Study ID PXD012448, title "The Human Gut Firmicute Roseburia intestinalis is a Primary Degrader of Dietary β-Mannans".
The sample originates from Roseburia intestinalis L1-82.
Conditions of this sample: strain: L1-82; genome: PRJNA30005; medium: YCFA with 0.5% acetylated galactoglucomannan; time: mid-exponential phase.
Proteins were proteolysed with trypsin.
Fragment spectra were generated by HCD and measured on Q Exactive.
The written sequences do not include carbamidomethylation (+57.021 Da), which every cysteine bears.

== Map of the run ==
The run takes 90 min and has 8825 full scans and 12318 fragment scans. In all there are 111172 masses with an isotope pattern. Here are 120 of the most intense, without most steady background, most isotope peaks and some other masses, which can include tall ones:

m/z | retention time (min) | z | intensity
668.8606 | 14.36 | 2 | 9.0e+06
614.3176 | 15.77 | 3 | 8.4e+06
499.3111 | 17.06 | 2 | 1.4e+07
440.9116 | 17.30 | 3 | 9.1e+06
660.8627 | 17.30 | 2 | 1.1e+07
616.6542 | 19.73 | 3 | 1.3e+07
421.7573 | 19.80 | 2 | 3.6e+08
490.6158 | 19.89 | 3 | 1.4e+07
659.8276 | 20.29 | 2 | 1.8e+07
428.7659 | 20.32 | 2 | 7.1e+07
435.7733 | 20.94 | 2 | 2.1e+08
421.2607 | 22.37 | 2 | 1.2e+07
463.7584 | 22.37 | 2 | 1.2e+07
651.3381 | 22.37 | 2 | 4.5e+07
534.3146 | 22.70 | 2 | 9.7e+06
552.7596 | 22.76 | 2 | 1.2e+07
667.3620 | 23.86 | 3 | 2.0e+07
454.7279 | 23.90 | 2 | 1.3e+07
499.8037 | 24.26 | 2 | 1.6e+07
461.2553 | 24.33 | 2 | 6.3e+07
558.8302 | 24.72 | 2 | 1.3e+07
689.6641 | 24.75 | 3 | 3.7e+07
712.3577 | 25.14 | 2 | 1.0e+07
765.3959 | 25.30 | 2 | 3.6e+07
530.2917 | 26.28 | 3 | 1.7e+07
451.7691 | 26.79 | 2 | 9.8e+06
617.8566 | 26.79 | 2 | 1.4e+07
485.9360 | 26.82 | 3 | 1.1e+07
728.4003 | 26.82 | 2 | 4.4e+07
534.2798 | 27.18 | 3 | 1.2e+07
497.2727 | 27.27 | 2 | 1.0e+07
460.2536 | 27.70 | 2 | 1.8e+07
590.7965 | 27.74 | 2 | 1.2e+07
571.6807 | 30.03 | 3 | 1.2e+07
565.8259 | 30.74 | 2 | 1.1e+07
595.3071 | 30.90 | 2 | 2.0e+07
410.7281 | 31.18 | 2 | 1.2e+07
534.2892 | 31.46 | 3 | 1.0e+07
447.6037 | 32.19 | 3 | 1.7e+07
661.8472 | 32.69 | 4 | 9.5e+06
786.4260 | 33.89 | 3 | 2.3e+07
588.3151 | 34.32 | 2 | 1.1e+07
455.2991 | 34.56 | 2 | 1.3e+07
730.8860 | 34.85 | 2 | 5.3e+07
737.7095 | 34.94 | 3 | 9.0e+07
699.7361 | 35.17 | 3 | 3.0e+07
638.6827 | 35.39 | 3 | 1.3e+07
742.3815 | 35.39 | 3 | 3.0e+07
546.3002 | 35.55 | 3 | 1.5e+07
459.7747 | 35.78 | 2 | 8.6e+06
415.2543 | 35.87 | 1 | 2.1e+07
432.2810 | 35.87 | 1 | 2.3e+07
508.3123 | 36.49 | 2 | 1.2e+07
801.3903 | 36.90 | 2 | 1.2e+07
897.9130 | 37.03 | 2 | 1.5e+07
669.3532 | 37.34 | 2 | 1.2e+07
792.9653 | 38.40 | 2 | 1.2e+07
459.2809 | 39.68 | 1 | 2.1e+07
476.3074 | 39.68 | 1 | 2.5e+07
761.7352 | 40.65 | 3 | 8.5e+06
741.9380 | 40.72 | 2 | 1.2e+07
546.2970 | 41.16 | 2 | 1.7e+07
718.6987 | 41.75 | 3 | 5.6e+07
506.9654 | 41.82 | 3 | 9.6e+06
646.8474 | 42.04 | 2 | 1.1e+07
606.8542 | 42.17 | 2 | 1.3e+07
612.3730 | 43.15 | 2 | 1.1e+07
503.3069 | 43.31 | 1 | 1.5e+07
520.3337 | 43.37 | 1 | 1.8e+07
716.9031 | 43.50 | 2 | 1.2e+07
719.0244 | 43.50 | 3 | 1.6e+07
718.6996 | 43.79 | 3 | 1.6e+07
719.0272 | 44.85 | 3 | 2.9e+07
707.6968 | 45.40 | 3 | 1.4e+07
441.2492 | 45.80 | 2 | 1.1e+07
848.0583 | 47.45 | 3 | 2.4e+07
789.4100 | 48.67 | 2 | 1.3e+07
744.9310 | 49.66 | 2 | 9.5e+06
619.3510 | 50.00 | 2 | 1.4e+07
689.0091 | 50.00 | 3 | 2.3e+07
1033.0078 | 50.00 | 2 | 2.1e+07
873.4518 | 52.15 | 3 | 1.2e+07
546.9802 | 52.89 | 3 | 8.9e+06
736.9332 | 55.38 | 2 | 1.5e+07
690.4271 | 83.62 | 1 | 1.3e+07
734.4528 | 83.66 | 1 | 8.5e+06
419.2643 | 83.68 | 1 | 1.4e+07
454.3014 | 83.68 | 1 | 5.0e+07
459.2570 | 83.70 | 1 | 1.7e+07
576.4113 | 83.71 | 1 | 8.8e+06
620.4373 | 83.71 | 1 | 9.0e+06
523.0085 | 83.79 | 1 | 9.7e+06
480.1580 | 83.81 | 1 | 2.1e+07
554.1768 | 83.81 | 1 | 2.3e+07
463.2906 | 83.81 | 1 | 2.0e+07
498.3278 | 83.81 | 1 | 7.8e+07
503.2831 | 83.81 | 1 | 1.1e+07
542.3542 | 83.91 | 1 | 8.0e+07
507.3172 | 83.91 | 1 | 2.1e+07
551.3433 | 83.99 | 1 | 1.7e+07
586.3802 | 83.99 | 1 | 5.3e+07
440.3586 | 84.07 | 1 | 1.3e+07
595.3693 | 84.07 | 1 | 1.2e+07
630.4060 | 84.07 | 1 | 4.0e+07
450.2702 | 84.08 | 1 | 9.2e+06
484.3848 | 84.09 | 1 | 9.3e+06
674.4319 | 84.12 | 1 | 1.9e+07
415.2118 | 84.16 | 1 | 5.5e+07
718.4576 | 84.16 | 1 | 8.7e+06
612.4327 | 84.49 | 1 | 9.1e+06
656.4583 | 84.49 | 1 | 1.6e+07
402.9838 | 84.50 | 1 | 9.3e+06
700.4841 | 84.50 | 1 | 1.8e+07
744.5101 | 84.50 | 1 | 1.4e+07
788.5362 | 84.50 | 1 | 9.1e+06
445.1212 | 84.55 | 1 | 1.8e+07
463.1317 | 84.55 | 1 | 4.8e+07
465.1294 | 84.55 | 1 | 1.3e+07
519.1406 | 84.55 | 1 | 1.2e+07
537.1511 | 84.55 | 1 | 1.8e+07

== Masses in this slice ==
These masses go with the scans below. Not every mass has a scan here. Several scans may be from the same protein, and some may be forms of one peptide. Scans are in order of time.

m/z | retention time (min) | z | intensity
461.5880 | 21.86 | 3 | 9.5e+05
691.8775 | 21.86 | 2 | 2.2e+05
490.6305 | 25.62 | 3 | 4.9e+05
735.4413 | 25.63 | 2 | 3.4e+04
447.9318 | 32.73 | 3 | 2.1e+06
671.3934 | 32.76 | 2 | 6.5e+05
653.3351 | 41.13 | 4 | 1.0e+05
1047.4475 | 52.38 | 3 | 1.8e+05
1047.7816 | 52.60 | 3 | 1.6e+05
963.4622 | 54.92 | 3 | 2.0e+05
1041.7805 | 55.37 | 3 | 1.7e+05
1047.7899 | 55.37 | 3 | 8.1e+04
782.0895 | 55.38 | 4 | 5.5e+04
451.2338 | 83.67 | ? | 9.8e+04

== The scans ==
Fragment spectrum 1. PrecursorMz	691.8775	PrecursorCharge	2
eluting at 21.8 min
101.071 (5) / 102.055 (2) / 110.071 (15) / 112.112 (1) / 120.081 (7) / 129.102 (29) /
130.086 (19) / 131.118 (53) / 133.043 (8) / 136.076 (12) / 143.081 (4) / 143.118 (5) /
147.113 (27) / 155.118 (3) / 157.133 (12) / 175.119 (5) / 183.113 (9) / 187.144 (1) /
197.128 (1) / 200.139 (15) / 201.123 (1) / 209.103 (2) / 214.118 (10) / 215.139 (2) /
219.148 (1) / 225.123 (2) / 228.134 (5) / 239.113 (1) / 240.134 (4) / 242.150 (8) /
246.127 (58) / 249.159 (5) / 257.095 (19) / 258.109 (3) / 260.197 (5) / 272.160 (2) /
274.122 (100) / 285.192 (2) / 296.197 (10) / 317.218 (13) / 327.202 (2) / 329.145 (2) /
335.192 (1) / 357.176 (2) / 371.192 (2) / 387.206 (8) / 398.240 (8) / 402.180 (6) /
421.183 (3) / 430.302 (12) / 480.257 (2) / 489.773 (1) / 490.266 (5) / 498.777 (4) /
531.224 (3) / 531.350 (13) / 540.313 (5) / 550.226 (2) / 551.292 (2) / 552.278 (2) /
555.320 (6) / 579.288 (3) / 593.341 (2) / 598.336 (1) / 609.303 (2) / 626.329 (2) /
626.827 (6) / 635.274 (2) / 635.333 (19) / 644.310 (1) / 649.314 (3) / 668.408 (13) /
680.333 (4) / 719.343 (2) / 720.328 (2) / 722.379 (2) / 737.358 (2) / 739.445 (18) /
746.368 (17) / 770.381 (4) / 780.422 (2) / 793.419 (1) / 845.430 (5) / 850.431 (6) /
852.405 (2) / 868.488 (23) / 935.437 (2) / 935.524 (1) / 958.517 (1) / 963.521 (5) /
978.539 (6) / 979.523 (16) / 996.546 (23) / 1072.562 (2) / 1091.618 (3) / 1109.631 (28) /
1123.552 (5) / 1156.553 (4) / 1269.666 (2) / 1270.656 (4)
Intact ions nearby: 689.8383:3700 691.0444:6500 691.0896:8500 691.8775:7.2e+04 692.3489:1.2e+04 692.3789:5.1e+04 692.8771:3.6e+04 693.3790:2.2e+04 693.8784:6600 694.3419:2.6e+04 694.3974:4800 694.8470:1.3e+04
Proposed sequence: ICIQEAHTLGIK - 99%
Assignments:
101.07	immonium Q
102.06	immonium E
110.07	immonium H
129.10	y1-H2O
130.09	y1-NH3
133.04	immonium C(cam)
147.11	y1
187.14	int TL-CO
197.13	int TL-H2O
209.10	int AH
215.14	int TL
239.11	int HT
242.15	int IQ
246.13	a2
258.11	int QE
260.20	y2
272.16	int TLG
274.12	b2
317.22	y3
329.15	int QEA
371.19	int IQE
387.21	b3
402.18	int CIQ
430.30	y4
489.77	y9-H2O++
490.27	y9-NH3++
498.78	y9++
531.22	int CIQE
531.35	y5
555.32	y10++
626.33	y11-H2O++
626.83	y11-NH3++
635.33	y11++
644.31	b5
668.41	y6
739.45	y7
852.41	b7
868.49	y8
935.44	b8-H2O
978.54	y9-H2O
979.52	y9-NH3
996.55	y9
1091.62	y10-H2O
1109.63	y10
1123.55	b10
1269.67	y11

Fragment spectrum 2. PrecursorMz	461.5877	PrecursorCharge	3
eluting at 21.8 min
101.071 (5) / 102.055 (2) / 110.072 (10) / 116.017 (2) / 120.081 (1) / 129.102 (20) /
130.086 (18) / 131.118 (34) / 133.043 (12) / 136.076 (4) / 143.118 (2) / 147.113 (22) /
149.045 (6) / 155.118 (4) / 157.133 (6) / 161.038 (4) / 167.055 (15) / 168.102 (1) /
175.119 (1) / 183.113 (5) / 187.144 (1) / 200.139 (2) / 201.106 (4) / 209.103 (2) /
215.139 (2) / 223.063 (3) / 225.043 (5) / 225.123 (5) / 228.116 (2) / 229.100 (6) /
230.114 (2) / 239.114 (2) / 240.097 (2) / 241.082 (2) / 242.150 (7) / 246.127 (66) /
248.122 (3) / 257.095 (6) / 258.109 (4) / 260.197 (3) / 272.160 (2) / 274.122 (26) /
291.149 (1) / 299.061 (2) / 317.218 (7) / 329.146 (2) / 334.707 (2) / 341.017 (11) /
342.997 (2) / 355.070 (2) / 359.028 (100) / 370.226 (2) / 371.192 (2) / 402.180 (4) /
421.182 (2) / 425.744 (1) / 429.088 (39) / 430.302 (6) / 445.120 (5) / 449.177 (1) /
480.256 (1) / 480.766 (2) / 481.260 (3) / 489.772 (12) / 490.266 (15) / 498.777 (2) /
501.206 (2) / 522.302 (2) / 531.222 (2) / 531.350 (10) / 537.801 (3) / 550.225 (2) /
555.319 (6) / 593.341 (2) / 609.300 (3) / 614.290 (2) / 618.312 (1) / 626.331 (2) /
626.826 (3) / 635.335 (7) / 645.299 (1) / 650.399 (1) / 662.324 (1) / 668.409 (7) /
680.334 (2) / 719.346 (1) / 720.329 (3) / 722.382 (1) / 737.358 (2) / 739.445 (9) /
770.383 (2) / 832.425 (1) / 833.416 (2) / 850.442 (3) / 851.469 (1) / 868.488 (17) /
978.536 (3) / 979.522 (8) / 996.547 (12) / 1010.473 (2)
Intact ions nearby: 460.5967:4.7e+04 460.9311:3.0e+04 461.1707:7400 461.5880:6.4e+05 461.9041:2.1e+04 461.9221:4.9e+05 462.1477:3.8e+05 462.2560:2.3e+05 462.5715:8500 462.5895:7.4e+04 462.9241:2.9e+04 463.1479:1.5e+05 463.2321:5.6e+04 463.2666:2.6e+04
Same neutral mass as scan 1, at another charge and at about the same time. Shared peaks include that scan's y5, y6, y7, y8, y9, y9++, y10++ and y11++.
Proposed sequence: ICIQEAHTLGIK - 99%
Assignments:
101.07	immonium Q
102.06	immonium E
110.07	immonium H
129.10	y1-H2O
130.09	y1-NH3
133.04	immonium C(cam)
147.11	y1
187.14	int TL-CO
209.10	int AH
215.14	int TL
230.11	int QE-CO
239.11	int HT
240.10	int QE-H2O
242.15	int IQ
246.13	a2
258.11	int QE
260.20	y2
272.16	int TLG
274.12	b2
317.22	y3
329.15	int QEA
334.71	y6++
370.23	y7++
371.19	int IQE
402.18	int CIQ
425.74	y8-H2O++
430.30	y4
489.77	y9-H2O++
490.27	y9-NH3++
498.78	y9++
531.22	int CIQE
531.35	y5
555.32	y10++
626.33	y11-H2O++
626.83	y11-NH3++
635.34	y11++
650.40	y6-H2O
668.41	y6
739.45	y7
851.47	y8-NH3
868.49	y8
978.54	y9-H2O
979.52	y9-NH3
996.55	y9

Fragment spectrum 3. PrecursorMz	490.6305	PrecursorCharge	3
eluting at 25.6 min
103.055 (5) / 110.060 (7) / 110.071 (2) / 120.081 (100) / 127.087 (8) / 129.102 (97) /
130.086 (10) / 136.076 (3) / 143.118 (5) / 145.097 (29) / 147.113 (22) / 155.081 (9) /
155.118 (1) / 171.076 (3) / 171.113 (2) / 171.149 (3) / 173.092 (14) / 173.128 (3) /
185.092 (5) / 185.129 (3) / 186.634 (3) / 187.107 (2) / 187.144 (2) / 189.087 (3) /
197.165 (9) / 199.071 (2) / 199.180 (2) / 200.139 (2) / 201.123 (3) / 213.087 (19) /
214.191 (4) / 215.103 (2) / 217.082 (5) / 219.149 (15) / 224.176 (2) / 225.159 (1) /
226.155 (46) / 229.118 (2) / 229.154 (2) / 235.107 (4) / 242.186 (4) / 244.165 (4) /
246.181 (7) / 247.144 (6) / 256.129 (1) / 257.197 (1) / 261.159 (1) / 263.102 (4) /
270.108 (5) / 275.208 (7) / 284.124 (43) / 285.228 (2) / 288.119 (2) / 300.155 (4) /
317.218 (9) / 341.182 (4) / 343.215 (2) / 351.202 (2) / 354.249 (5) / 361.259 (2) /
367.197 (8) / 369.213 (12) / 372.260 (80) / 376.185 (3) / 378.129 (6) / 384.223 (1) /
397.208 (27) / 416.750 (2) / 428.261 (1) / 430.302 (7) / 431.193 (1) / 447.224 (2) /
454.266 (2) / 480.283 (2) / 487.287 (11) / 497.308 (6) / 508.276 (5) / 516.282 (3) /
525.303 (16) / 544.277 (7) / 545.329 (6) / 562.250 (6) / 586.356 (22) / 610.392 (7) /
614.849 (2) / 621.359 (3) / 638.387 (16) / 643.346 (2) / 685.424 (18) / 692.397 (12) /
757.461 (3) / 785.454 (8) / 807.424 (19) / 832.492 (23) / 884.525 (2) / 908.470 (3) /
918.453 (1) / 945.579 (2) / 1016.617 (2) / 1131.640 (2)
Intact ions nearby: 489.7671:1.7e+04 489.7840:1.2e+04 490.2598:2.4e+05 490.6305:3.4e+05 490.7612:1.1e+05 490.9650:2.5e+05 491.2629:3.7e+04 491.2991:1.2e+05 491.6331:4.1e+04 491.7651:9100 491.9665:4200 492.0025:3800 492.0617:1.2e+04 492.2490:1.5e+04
Proposed sequence: KIPDAIFVVDPKK - 99%
Assignments:
120.08	immonium F
129.10	y1-H2O
130.09	y1-NH3
147.11	y1
186.63	y3++
214.19	a2
224.18	b2-H2O
225.16	b2-NH3
242.19	b2
257.20	y2-H2O
275.21	y2
284.12	int PDA
300.16	int DAI
341.18	int DPK
343.22	y6++
354.25	y3-H2O
372.26	y3
384.22	b7-H2O++
397.21	int IPDA
416.75	y7++
447.22	int DAIF
454.27	b4
487.29	y4
497.31	a5
508.28	b5-NH3
525.30	b5
544.28	int PDAIF
586.36	y5
610.39	a6
614.85	y11++
621.36	b6-NH3
638.39	b6
643.35	int PDAIFV
685.42	y6
757.46	a7
785.45	b7
832.49	y7
884.53	b8
945.58	y8
1016.62	y9
1131.64	y10

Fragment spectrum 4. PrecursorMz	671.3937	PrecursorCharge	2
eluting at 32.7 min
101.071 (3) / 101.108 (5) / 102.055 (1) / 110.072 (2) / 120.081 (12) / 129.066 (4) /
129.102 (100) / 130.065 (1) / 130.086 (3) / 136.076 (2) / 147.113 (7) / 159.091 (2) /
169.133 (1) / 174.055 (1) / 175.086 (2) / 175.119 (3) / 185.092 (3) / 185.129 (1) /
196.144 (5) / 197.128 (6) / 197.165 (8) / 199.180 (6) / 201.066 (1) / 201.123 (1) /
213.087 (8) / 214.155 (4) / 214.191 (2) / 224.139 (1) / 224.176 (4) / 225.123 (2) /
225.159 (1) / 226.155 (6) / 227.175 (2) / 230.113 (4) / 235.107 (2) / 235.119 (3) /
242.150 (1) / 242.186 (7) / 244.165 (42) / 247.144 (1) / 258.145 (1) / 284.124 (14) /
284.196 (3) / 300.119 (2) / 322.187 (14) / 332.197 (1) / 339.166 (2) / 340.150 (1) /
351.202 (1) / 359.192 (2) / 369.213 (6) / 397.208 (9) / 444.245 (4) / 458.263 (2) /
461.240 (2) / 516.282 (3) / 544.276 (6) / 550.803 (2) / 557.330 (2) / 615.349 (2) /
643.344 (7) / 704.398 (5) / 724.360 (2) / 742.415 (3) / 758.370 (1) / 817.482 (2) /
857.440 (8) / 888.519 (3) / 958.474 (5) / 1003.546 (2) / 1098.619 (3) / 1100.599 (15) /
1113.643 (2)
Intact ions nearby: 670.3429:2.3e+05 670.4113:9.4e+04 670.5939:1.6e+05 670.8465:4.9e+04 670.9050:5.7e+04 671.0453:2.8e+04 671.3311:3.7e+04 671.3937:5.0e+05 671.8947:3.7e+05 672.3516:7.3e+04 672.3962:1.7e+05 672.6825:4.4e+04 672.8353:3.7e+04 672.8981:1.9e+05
Compared with scan 3, the neutral mass is about 128.10 Da lighter. Shared peaks include scan 3's b2 and y1. Shifted by that mass: that scan's y3 to 244.17 (y2 here), y4 to 359.19 (y3 here), y5 to 458.26 (y4 here), y6 to 557.33 (y5 here), y7 to 704.40 (y6 here).
Proposed sequence: KIPDAIFVVDPK - 99%
Assignments:
101.11	a1
120.08	immonium F
129.10	y1-H2O
130.09	y1-NH3
147.11	y1
214.19	a2
224.18	b2-H2O
225.16	b2-NH3
226.16	y2-H2O
242.19	b2
244.17	y2
284.12	int PDA
332.20	int AIF
359.19	y3
397.21	int IPDA
458.26	y4
461.24	int FVVD
544.28	int PDAIF
550.80	y10++
557.33	y5
643.34	int PDAIFV
704.40	y6
817.48	y7
888.52	y8
1003.55	y9
1098.62	b10
1100.60	y10

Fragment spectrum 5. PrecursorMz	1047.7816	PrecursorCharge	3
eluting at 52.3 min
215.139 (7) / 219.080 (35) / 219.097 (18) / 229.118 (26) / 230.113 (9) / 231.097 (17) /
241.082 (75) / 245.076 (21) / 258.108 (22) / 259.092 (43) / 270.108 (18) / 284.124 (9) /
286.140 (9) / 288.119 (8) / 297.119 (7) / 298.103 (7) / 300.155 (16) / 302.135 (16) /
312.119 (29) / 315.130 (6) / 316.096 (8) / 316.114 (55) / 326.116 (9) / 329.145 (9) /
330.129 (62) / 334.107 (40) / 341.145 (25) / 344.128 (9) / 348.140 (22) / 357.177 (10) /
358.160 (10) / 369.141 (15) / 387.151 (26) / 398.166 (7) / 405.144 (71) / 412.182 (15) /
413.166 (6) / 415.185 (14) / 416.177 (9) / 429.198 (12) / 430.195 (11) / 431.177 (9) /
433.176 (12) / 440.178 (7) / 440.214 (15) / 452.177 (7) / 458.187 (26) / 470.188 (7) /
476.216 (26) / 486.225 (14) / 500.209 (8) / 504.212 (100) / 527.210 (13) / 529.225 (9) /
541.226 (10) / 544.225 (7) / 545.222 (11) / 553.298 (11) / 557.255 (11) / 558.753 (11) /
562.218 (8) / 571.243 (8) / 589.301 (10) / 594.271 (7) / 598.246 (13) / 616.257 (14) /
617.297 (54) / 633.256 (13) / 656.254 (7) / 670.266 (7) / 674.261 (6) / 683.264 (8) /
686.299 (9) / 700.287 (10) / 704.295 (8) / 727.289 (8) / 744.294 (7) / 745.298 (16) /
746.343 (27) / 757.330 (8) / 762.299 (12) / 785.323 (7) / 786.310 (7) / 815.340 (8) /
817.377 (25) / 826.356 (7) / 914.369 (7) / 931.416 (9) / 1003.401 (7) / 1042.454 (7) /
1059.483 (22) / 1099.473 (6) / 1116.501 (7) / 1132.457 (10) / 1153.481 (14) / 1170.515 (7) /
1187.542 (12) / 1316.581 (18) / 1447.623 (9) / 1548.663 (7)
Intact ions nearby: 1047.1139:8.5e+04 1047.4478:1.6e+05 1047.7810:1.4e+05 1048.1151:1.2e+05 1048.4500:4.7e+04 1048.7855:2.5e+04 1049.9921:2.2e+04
Proposed sequence: M[Oxidation]ADAVIEANQGAEMTAEEAESAAADEAVEEA isolated at M+2 - 99%
Assignments:
219.08	b2
219.10	y2
230.11	int SAA
258.11	int ADA
270.11	b3-CH4SO
284.12	int TAE-H2O
286.14	int DAV
288.12	int AES
297.12	int EAN-H2O
298.10	int ADE-H2O
300.16	int EAV
302.14	int TAE
315.13	int EAN
316.10	b3-H2O
316.11	int ADE
329.15	int AAAD
330.13	y3-H2O
334.11	b3
341.15	b4-CH4SO
348.14	y3
357.18	int ADAV
358.16	int VEE
387.15	int AADE
405.14	b4
415.19	int DEAV
429.20	y4-H2O
431.18	int TAEE
433.18	int AEMT
440.21	b5-CH4SO
476.22	a5
504.21	b5
553.30	b6-CH4SO
589.30	a6
617.30	b6
746.34	b7
815.34	y8-H2O
817.38	b8
931.42	b9
1042.45	b10-NH3
1059.48	b10
1099.47	b11-NH3
1116.50	b11
1170.52	b12-NH3
1187.54	b12
1316.58	b13
1447.62	b14
1548.66	b15

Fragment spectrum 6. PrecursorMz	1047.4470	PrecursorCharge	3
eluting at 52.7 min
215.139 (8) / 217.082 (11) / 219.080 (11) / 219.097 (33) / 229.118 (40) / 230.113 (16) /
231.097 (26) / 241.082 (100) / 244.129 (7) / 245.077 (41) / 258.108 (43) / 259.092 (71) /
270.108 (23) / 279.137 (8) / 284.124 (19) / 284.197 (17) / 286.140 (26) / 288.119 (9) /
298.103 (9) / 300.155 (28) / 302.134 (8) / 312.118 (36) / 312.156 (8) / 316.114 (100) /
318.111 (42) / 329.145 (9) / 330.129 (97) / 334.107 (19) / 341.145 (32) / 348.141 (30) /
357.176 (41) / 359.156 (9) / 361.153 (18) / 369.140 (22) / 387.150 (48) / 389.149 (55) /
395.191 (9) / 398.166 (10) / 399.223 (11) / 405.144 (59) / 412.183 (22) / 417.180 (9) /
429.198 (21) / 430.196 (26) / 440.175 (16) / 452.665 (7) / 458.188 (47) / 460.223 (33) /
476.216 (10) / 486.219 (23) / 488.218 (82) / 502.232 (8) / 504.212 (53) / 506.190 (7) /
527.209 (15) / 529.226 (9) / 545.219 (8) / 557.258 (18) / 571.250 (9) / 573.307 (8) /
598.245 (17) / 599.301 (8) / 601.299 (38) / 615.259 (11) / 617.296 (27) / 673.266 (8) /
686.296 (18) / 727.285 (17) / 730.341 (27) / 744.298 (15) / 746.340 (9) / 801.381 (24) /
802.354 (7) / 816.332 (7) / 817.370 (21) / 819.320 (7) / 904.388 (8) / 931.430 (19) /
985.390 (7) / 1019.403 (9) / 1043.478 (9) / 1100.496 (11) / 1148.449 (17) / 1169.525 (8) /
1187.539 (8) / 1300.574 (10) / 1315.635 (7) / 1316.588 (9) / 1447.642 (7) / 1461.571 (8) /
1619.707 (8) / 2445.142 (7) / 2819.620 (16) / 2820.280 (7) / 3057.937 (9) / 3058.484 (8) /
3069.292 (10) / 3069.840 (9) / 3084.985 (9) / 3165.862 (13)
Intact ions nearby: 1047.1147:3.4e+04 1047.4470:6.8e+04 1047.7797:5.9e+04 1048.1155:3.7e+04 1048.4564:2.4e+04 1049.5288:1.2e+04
Proposed sequence: MADAVIEANQGAEM[Oxidation]TAEEAESAAADEAVEEA isolated at M+1 - 45% / M[Oxidation]ADAVIEANQGAEMTAEEAESAAADEAVEEA isolated at M+1 - 45%
Too few site-determining ions to place the modification firmly.
Assignments, assuming the first:
219.10	y2
230.11	int SAA
258.11	int ADA
270.11	int AES-H2O
284.12	int TAE-H2O
284.20	int AVI
286.14	int DAV
288.12	int AES
298.10	int ADE-H2O
300.16	int EAV
302.13	int TAE
316.11	int ADE
318.11	b3
329.15	int AAAD
330.13	y3-H2O
348.14	y3
357.18	int ADAV
359.16	int AESA
361.15	a4
387.15	int AADE
389.15	b4
399.22	int DAVI
405.14	int GAEM[Oxidation]
429.20	y4-H2O
460.22	a5
488.22	b5
573.31	a6
601.30	b6
730.34	b7
744.30	y7-H2O
801.38	b8
904.39	y9
1043.48	b10
1100.50	b11
1300.57	b13
1619.71	b16

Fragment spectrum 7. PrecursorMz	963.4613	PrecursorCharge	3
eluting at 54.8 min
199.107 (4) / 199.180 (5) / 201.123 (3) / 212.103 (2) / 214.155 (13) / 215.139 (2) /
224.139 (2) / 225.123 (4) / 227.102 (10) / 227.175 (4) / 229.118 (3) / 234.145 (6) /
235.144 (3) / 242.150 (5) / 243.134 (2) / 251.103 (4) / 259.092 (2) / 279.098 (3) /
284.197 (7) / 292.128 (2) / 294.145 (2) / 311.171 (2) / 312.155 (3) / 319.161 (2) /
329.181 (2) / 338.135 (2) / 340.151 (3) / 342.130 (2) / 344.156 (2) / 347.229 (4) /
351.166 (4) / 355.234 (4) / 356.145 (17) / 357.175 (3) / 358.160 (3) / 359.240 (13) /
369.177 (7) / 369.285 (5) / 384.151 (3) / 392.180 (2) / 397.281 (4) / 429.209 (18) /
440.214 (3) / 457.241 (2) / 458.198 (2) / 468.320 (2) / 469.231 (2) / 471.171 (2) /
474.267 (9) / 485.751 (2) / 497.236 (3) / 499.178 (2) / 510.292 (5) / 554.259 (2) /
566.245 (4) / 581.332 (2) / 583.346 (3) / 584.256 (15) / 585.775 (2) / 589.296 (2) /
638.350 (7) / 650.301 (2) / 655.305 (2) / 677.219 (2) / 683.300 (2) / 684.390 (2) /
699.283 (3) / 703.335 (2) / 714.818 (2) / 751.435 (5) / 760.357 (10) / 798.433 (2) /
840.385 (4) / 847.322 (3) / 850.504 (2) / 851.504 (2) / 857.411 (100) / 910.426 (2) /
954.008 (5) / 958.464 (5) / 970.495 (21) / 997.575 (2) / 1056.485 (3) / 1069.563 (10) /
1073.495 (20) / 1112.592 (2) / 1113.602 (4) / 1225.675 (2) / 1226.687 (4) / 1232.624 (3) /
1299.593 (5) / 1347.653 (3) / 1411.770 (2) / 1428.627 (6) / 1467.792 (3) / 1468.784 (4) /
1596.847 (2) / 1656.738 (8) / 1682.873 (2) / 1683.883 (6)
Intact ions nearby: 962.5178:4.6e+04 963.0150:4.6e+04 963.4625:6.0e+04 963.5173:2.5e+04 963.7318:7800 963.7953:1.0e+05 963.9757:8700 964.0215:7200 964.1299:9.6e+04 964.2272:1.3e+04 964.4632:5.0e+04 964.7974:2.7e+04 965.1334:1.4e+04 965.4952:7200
Proposed sequence: LIGIADTNCDPEELDYVIPGNDDAIR - 99%
Assignments:
199.11	int PE-CO
199.18	a2
201.12	int LD-CO
215.14	int EL-CO
225.12	int EL-H2O
227.10	int PE
227.18	b2
229.12	int LD
243.13	int EL
251.10	int DY-CO
259.09	int EE
279.10	int DY
284.20	b3
338.14	int PEE-H2O
340.15	int ELD-H2O
342.13	int DPE
355.23	int IGIA
356.15	int PEE
357.18	int GIAD
358.16	int ELD
359.24	y3
369.29	a4
384.15	int PGND
392.18	int LDY
397.28	b4
429.21	y8++
457.24	y4-NH3
468.32	b5
469.23	int PEEL
471.17	int DPEE
474.27	y4
485.75	y9++
499.18	int PGNDD
583.35	b6
584.26	int PEELD
589.30	y5
684.39	b7
703.34	y6
760.36	y7
798.43	b8
840.39	y8-NH3
857.41	y8
958.46	b9
970.50	y9
1069.56	y10
1073.50	b10
1232.62	y11
1299.59	b12
1347.65	y12
1428.63	b13
1656.74	b15
Apparently also in the isolation window: QISGAGGQLDFVLGAYLSK, 2+, precursor 962.52. Ions: y2 234.15, b2 242.15, b3 329.18, y3 347.23, y4 510.29, y5 581.33, y6 638.35, y7 751.44, y8 850.50, y9 997.58, y10 1112.59, y11 1225.68, y14 1467.79, y17 1682.87

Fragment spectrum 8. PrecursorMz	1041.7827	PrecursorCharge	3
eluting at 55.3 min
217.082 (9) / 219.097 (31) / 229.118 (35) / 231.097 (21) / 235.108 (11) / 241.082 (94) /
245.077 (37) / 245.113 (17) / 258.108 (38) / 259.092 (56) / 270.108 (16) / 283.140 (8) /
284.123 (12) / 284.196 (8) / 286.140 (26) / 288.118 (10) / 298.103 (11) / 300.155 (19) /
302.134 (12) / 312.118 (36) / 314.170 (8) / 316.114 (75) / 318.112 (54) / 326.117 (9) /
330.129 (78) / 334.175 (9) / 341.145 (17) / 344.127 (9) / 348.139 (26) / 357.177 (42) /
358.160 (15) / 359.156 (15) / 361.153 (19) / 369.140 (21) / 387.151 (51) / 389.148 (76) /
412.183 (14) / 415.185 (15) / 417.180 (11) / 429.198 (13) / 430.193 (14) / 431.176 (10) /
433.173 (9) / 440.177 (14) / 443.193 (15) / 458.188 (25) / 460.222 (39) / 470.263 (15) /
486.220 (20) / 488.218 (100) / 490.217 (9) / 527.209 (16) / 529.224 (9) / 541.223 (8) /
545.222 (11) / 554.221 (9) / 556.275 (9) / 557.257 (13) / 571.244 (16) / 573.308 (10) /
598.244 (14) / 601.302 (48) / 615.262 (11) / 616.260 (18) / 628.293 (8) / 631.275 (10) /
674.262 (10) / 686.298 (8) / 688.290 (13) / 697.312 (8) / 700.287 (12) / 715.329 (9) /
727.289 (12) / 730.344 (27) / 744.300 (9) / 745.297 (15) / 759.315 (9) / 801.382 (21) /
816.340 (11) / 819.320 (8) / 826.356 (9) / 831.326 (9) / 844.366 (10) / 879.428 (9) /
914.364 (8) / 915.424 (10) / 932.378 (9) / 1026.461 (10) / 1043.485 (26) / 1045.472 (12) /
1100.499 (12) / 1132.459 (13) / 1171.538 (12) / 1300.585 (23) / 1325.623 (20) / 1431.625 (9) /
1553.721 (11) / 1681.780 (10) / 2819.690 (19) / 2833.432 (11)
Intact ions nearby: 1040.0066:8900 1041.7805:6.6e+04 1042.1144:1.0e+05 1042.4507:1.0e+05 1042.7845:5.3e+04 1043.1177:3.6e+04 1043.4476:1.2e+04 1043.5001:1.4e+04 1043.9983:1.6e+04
Proposed sequence: MADAVIEANQGAEMTAEEAESAAADEAVEEA - 90%
Assignments:
219.10	y2
258.11	int ADA
270.11	int AES-H2O
284.12	int TAE-H2O
284.20	int AVI
286.14	int DAV
288.12	int AES
298.10	int ADE-H2O
300.16	int EAV
302.13	int TAE
314.17	int IEA
316.11	int ADE
318.11	b3
330.13	y3-H2O
348.14	y3
357.18	int ADAV
358.16	int VEE
359.16	int AESA
361.15	a4
387.15	int AADE
389.15	b4
415.19	int DEAV
429.20	y4-H2O
431.18	int TAEE
433.17	int AEMT
460.22	a5
488.22	b5
573.31	a6
601.30	b6
730.34	b7
744.30	y7-H2O
801.38	b8
915.42	b9
1026.46	b10-NH3
1043.49	b10
1100.50	b11
1171.54	b12
1300.59	b13
1431.63	b14

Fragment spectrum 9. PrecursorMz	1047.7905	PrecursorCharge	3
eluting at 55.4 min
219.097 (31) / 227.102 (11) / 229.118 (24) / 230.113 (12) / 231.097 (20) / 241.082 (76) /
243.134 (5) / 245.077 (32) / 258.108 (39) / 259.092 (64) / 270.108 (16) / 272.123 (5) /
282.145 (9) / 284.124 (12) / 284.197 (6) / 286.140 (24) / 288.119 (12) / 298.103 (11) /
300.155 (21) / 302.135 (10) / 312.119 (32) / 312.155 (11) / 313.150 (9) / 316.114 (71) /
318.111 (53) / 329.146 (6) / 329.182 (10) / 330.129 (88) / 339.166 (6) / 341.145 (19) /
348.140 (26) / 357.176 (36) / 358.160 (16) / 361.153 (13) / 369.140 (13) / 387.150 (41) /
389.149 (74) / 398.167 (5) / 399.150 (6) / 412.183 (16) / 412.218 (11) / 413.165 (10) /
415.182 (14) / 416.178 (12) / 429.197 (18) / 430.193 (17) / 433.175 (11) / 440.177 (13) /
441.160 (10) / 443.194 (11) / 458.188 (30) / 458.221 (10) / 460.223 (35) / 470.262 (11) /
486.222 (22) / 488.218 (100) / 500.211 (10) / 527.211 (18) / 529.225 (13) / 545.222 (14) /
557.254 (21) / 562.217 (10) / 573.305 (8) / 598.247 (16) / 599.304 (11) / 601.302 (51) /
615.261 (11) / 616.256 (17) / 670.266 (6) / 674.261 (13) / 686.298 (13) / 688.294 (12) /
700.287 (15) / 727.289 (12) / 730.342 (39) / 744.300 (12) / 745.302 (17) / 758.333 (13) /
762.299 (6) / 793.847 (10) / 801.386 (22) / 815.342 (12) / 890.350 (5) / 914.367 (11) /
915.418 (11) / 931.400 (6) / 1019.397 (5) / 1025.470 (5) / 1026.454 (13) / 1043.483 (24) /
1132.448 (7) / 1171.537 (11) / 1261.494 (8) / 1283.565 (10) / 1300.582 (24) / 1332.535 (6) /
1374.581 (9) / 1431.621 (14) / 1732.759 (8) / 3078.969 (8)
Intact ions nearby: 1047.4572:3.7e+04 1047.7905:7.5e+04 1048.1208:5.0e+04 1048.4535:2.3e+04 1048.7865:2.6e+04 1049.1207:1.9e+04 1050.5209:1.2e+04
Proposed sequence: MADAVIEANQGAEM[Oxidation]TAEEAESAAADEAVEEA isolated at M+2 - 90%
Assignments:
219.10	y2
230.11	int SAA
258.11	int ADA
270.11	int AES-H2O
282.15	int EAV-H2O
284.12	int TAE-H2O
284.20	int AVI
286.14	int DAV
288.12	int AES
298.10	int ADE-H2O
300.16	int EAV
302.14	int TAE
316.11	int ADE
318.11	b3
329.15	int AAAD
330.13	y3-H2O
348.14	y3
357.18	int ADAV
358.16	int VEE
361.15	a4
387.15	int AADE
389.15	b4
415.18	int DEAV
429.20	y4-H2O
460.22	a5
488.22	b5
573.31	a6
601.30	b6
730.34	b7
744.30	y7-H2O
745.30	y7-H2O isotope
801.39	b8
815.34	y8-H2O
915.42	b9
1025.47	b10-H2O
1026.45	b10-NH3
1043.48	b10
1171.54	b12
1283.57	b13-NH3
1300.58	b13

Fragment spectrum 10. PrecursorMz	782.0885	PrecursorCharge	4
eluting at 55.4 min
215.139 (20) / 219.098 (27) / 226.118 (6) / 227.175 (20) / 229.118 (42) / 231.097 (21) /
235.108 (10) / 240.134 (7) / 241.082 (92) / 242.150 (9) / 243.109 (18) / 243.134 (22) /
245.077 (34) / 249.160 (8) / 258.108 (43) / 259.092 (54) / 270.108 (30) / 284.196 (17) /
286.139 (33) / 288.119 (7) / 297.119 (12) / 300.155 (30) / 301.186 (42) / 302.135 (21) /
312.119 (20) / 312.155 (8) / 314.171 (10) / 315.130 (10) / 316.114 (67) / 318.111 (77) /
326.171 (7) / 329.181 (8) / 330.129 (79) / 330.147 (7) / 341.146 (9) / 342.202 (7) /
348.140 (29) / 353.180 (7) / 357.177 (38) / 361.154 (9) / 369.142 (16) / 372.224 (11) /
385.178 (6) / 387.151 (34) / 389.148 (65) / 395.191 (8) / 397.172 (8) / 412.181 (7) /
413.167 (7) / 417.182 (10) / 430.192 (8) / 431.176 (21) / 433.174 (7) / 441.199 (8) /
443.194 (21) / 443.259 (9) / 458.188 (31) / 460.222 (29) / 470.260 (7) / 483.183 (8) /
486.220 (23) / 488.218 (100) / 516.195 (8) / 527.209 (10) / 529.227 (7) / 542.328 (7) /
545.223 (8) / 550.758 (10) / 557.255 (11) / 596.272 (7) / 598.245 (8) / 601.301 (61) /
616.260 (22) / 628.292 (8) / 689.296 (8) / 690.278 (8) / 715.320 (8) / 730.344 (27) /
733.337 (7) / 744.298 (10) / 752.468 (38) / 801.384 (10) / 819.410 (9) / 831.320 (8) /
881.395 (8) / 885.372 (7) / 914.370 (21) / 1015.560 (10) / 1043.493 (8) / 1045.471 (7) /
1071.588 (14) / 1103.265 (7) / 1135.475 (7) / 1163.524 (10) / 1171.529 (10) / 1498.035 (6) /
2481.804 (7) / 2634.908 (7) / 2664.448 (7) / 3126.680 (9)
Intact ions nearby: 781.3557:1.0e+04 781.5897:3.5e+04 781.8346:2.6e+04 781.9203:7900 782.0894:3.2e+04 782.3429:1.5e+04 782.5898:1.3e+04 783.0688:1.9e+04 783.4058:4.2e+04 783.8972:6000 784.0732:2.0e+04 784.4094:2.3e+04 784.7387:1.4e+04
Proposed sequence: MADAVIEANQGAEMTAEEAESAAADEAVEEA isolated at M+2 - 90%
Assignments:
219.10	y2
258.11	int ADA
270.11	int AES-H2O
284.20	int AVI
286.14	int DAV
288.12	int AES
297.12	int EAN-H2O
300.16	int EAV
302.14	int TAE
314.17	int IEA
315.13	int EAN
316.11	int ADE
318.11	b3
330.13	y3-H2O
342.20	int VIE
348.14	y3
357.18	int ADAV
361.15	a4
387.15	int AADE
389.15	b4
431.18	int TAEE
433.17	int AEMT
460.22	a5
488.22	b5
601.30	b6
730.34	b7
744.30	y7-H2O
801.38	b8

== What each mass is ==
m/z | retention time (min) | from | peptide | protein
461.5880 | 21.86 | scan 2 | ICIQEAHTLGIK | rpsB
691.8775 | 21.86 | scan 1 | ICIQEAHTLGIK | rpsB
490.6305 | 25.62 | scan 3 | KIPDAIFVVDPKK | rpsB
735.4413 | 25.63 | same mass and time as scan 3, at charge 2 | KIPDAIFVVDPKK | rpsB
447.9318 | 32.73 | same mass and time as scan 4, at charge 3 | KIPDAIFVVDPK | rpsB
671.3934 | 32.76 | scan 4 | KIPDAIFVVDPK | rpsB
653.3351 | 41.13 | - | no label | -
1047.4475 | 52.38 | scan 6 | MADAVIEANQGAEM[Oxidation]TAEEAESAAADEAVEEA isolated at M+1 (site uncertain) | rpsB
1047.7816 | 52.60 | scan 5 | M[Oxidation]ADAVIEANQGAEMTAEEAESAAADEAVEEA isolated at M+2 | rpsB
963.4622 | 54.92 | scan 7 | LIGIADTNCDPEELDYVIPGNDDAIR | rpsB
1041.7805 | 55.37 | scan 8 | MADAVIEANQGAEMTAEEAESAAADEAVEEA | rpsB
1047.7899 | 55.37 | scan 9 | MADAVIEANQGAEM[Oxidation]TAEEAESAAADEAVEEA isolated at M+2 | rpsB
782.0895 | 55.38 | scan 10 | MADAVIEANQGAEMTAEEAESAAADEAVEEA isolated at M+2 | rpsB
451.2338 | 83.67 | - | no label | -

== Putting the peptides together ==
- Scans 1, 2, 3, 4, 5, 6, 7, 8, 9 and 10: 5 peptides of Small ribosomal subunit protein uS2 (rpsB, A0AAQ2UBM2). These scans cover residues 156-168, 171-208 and 217-247 of its 247 residues.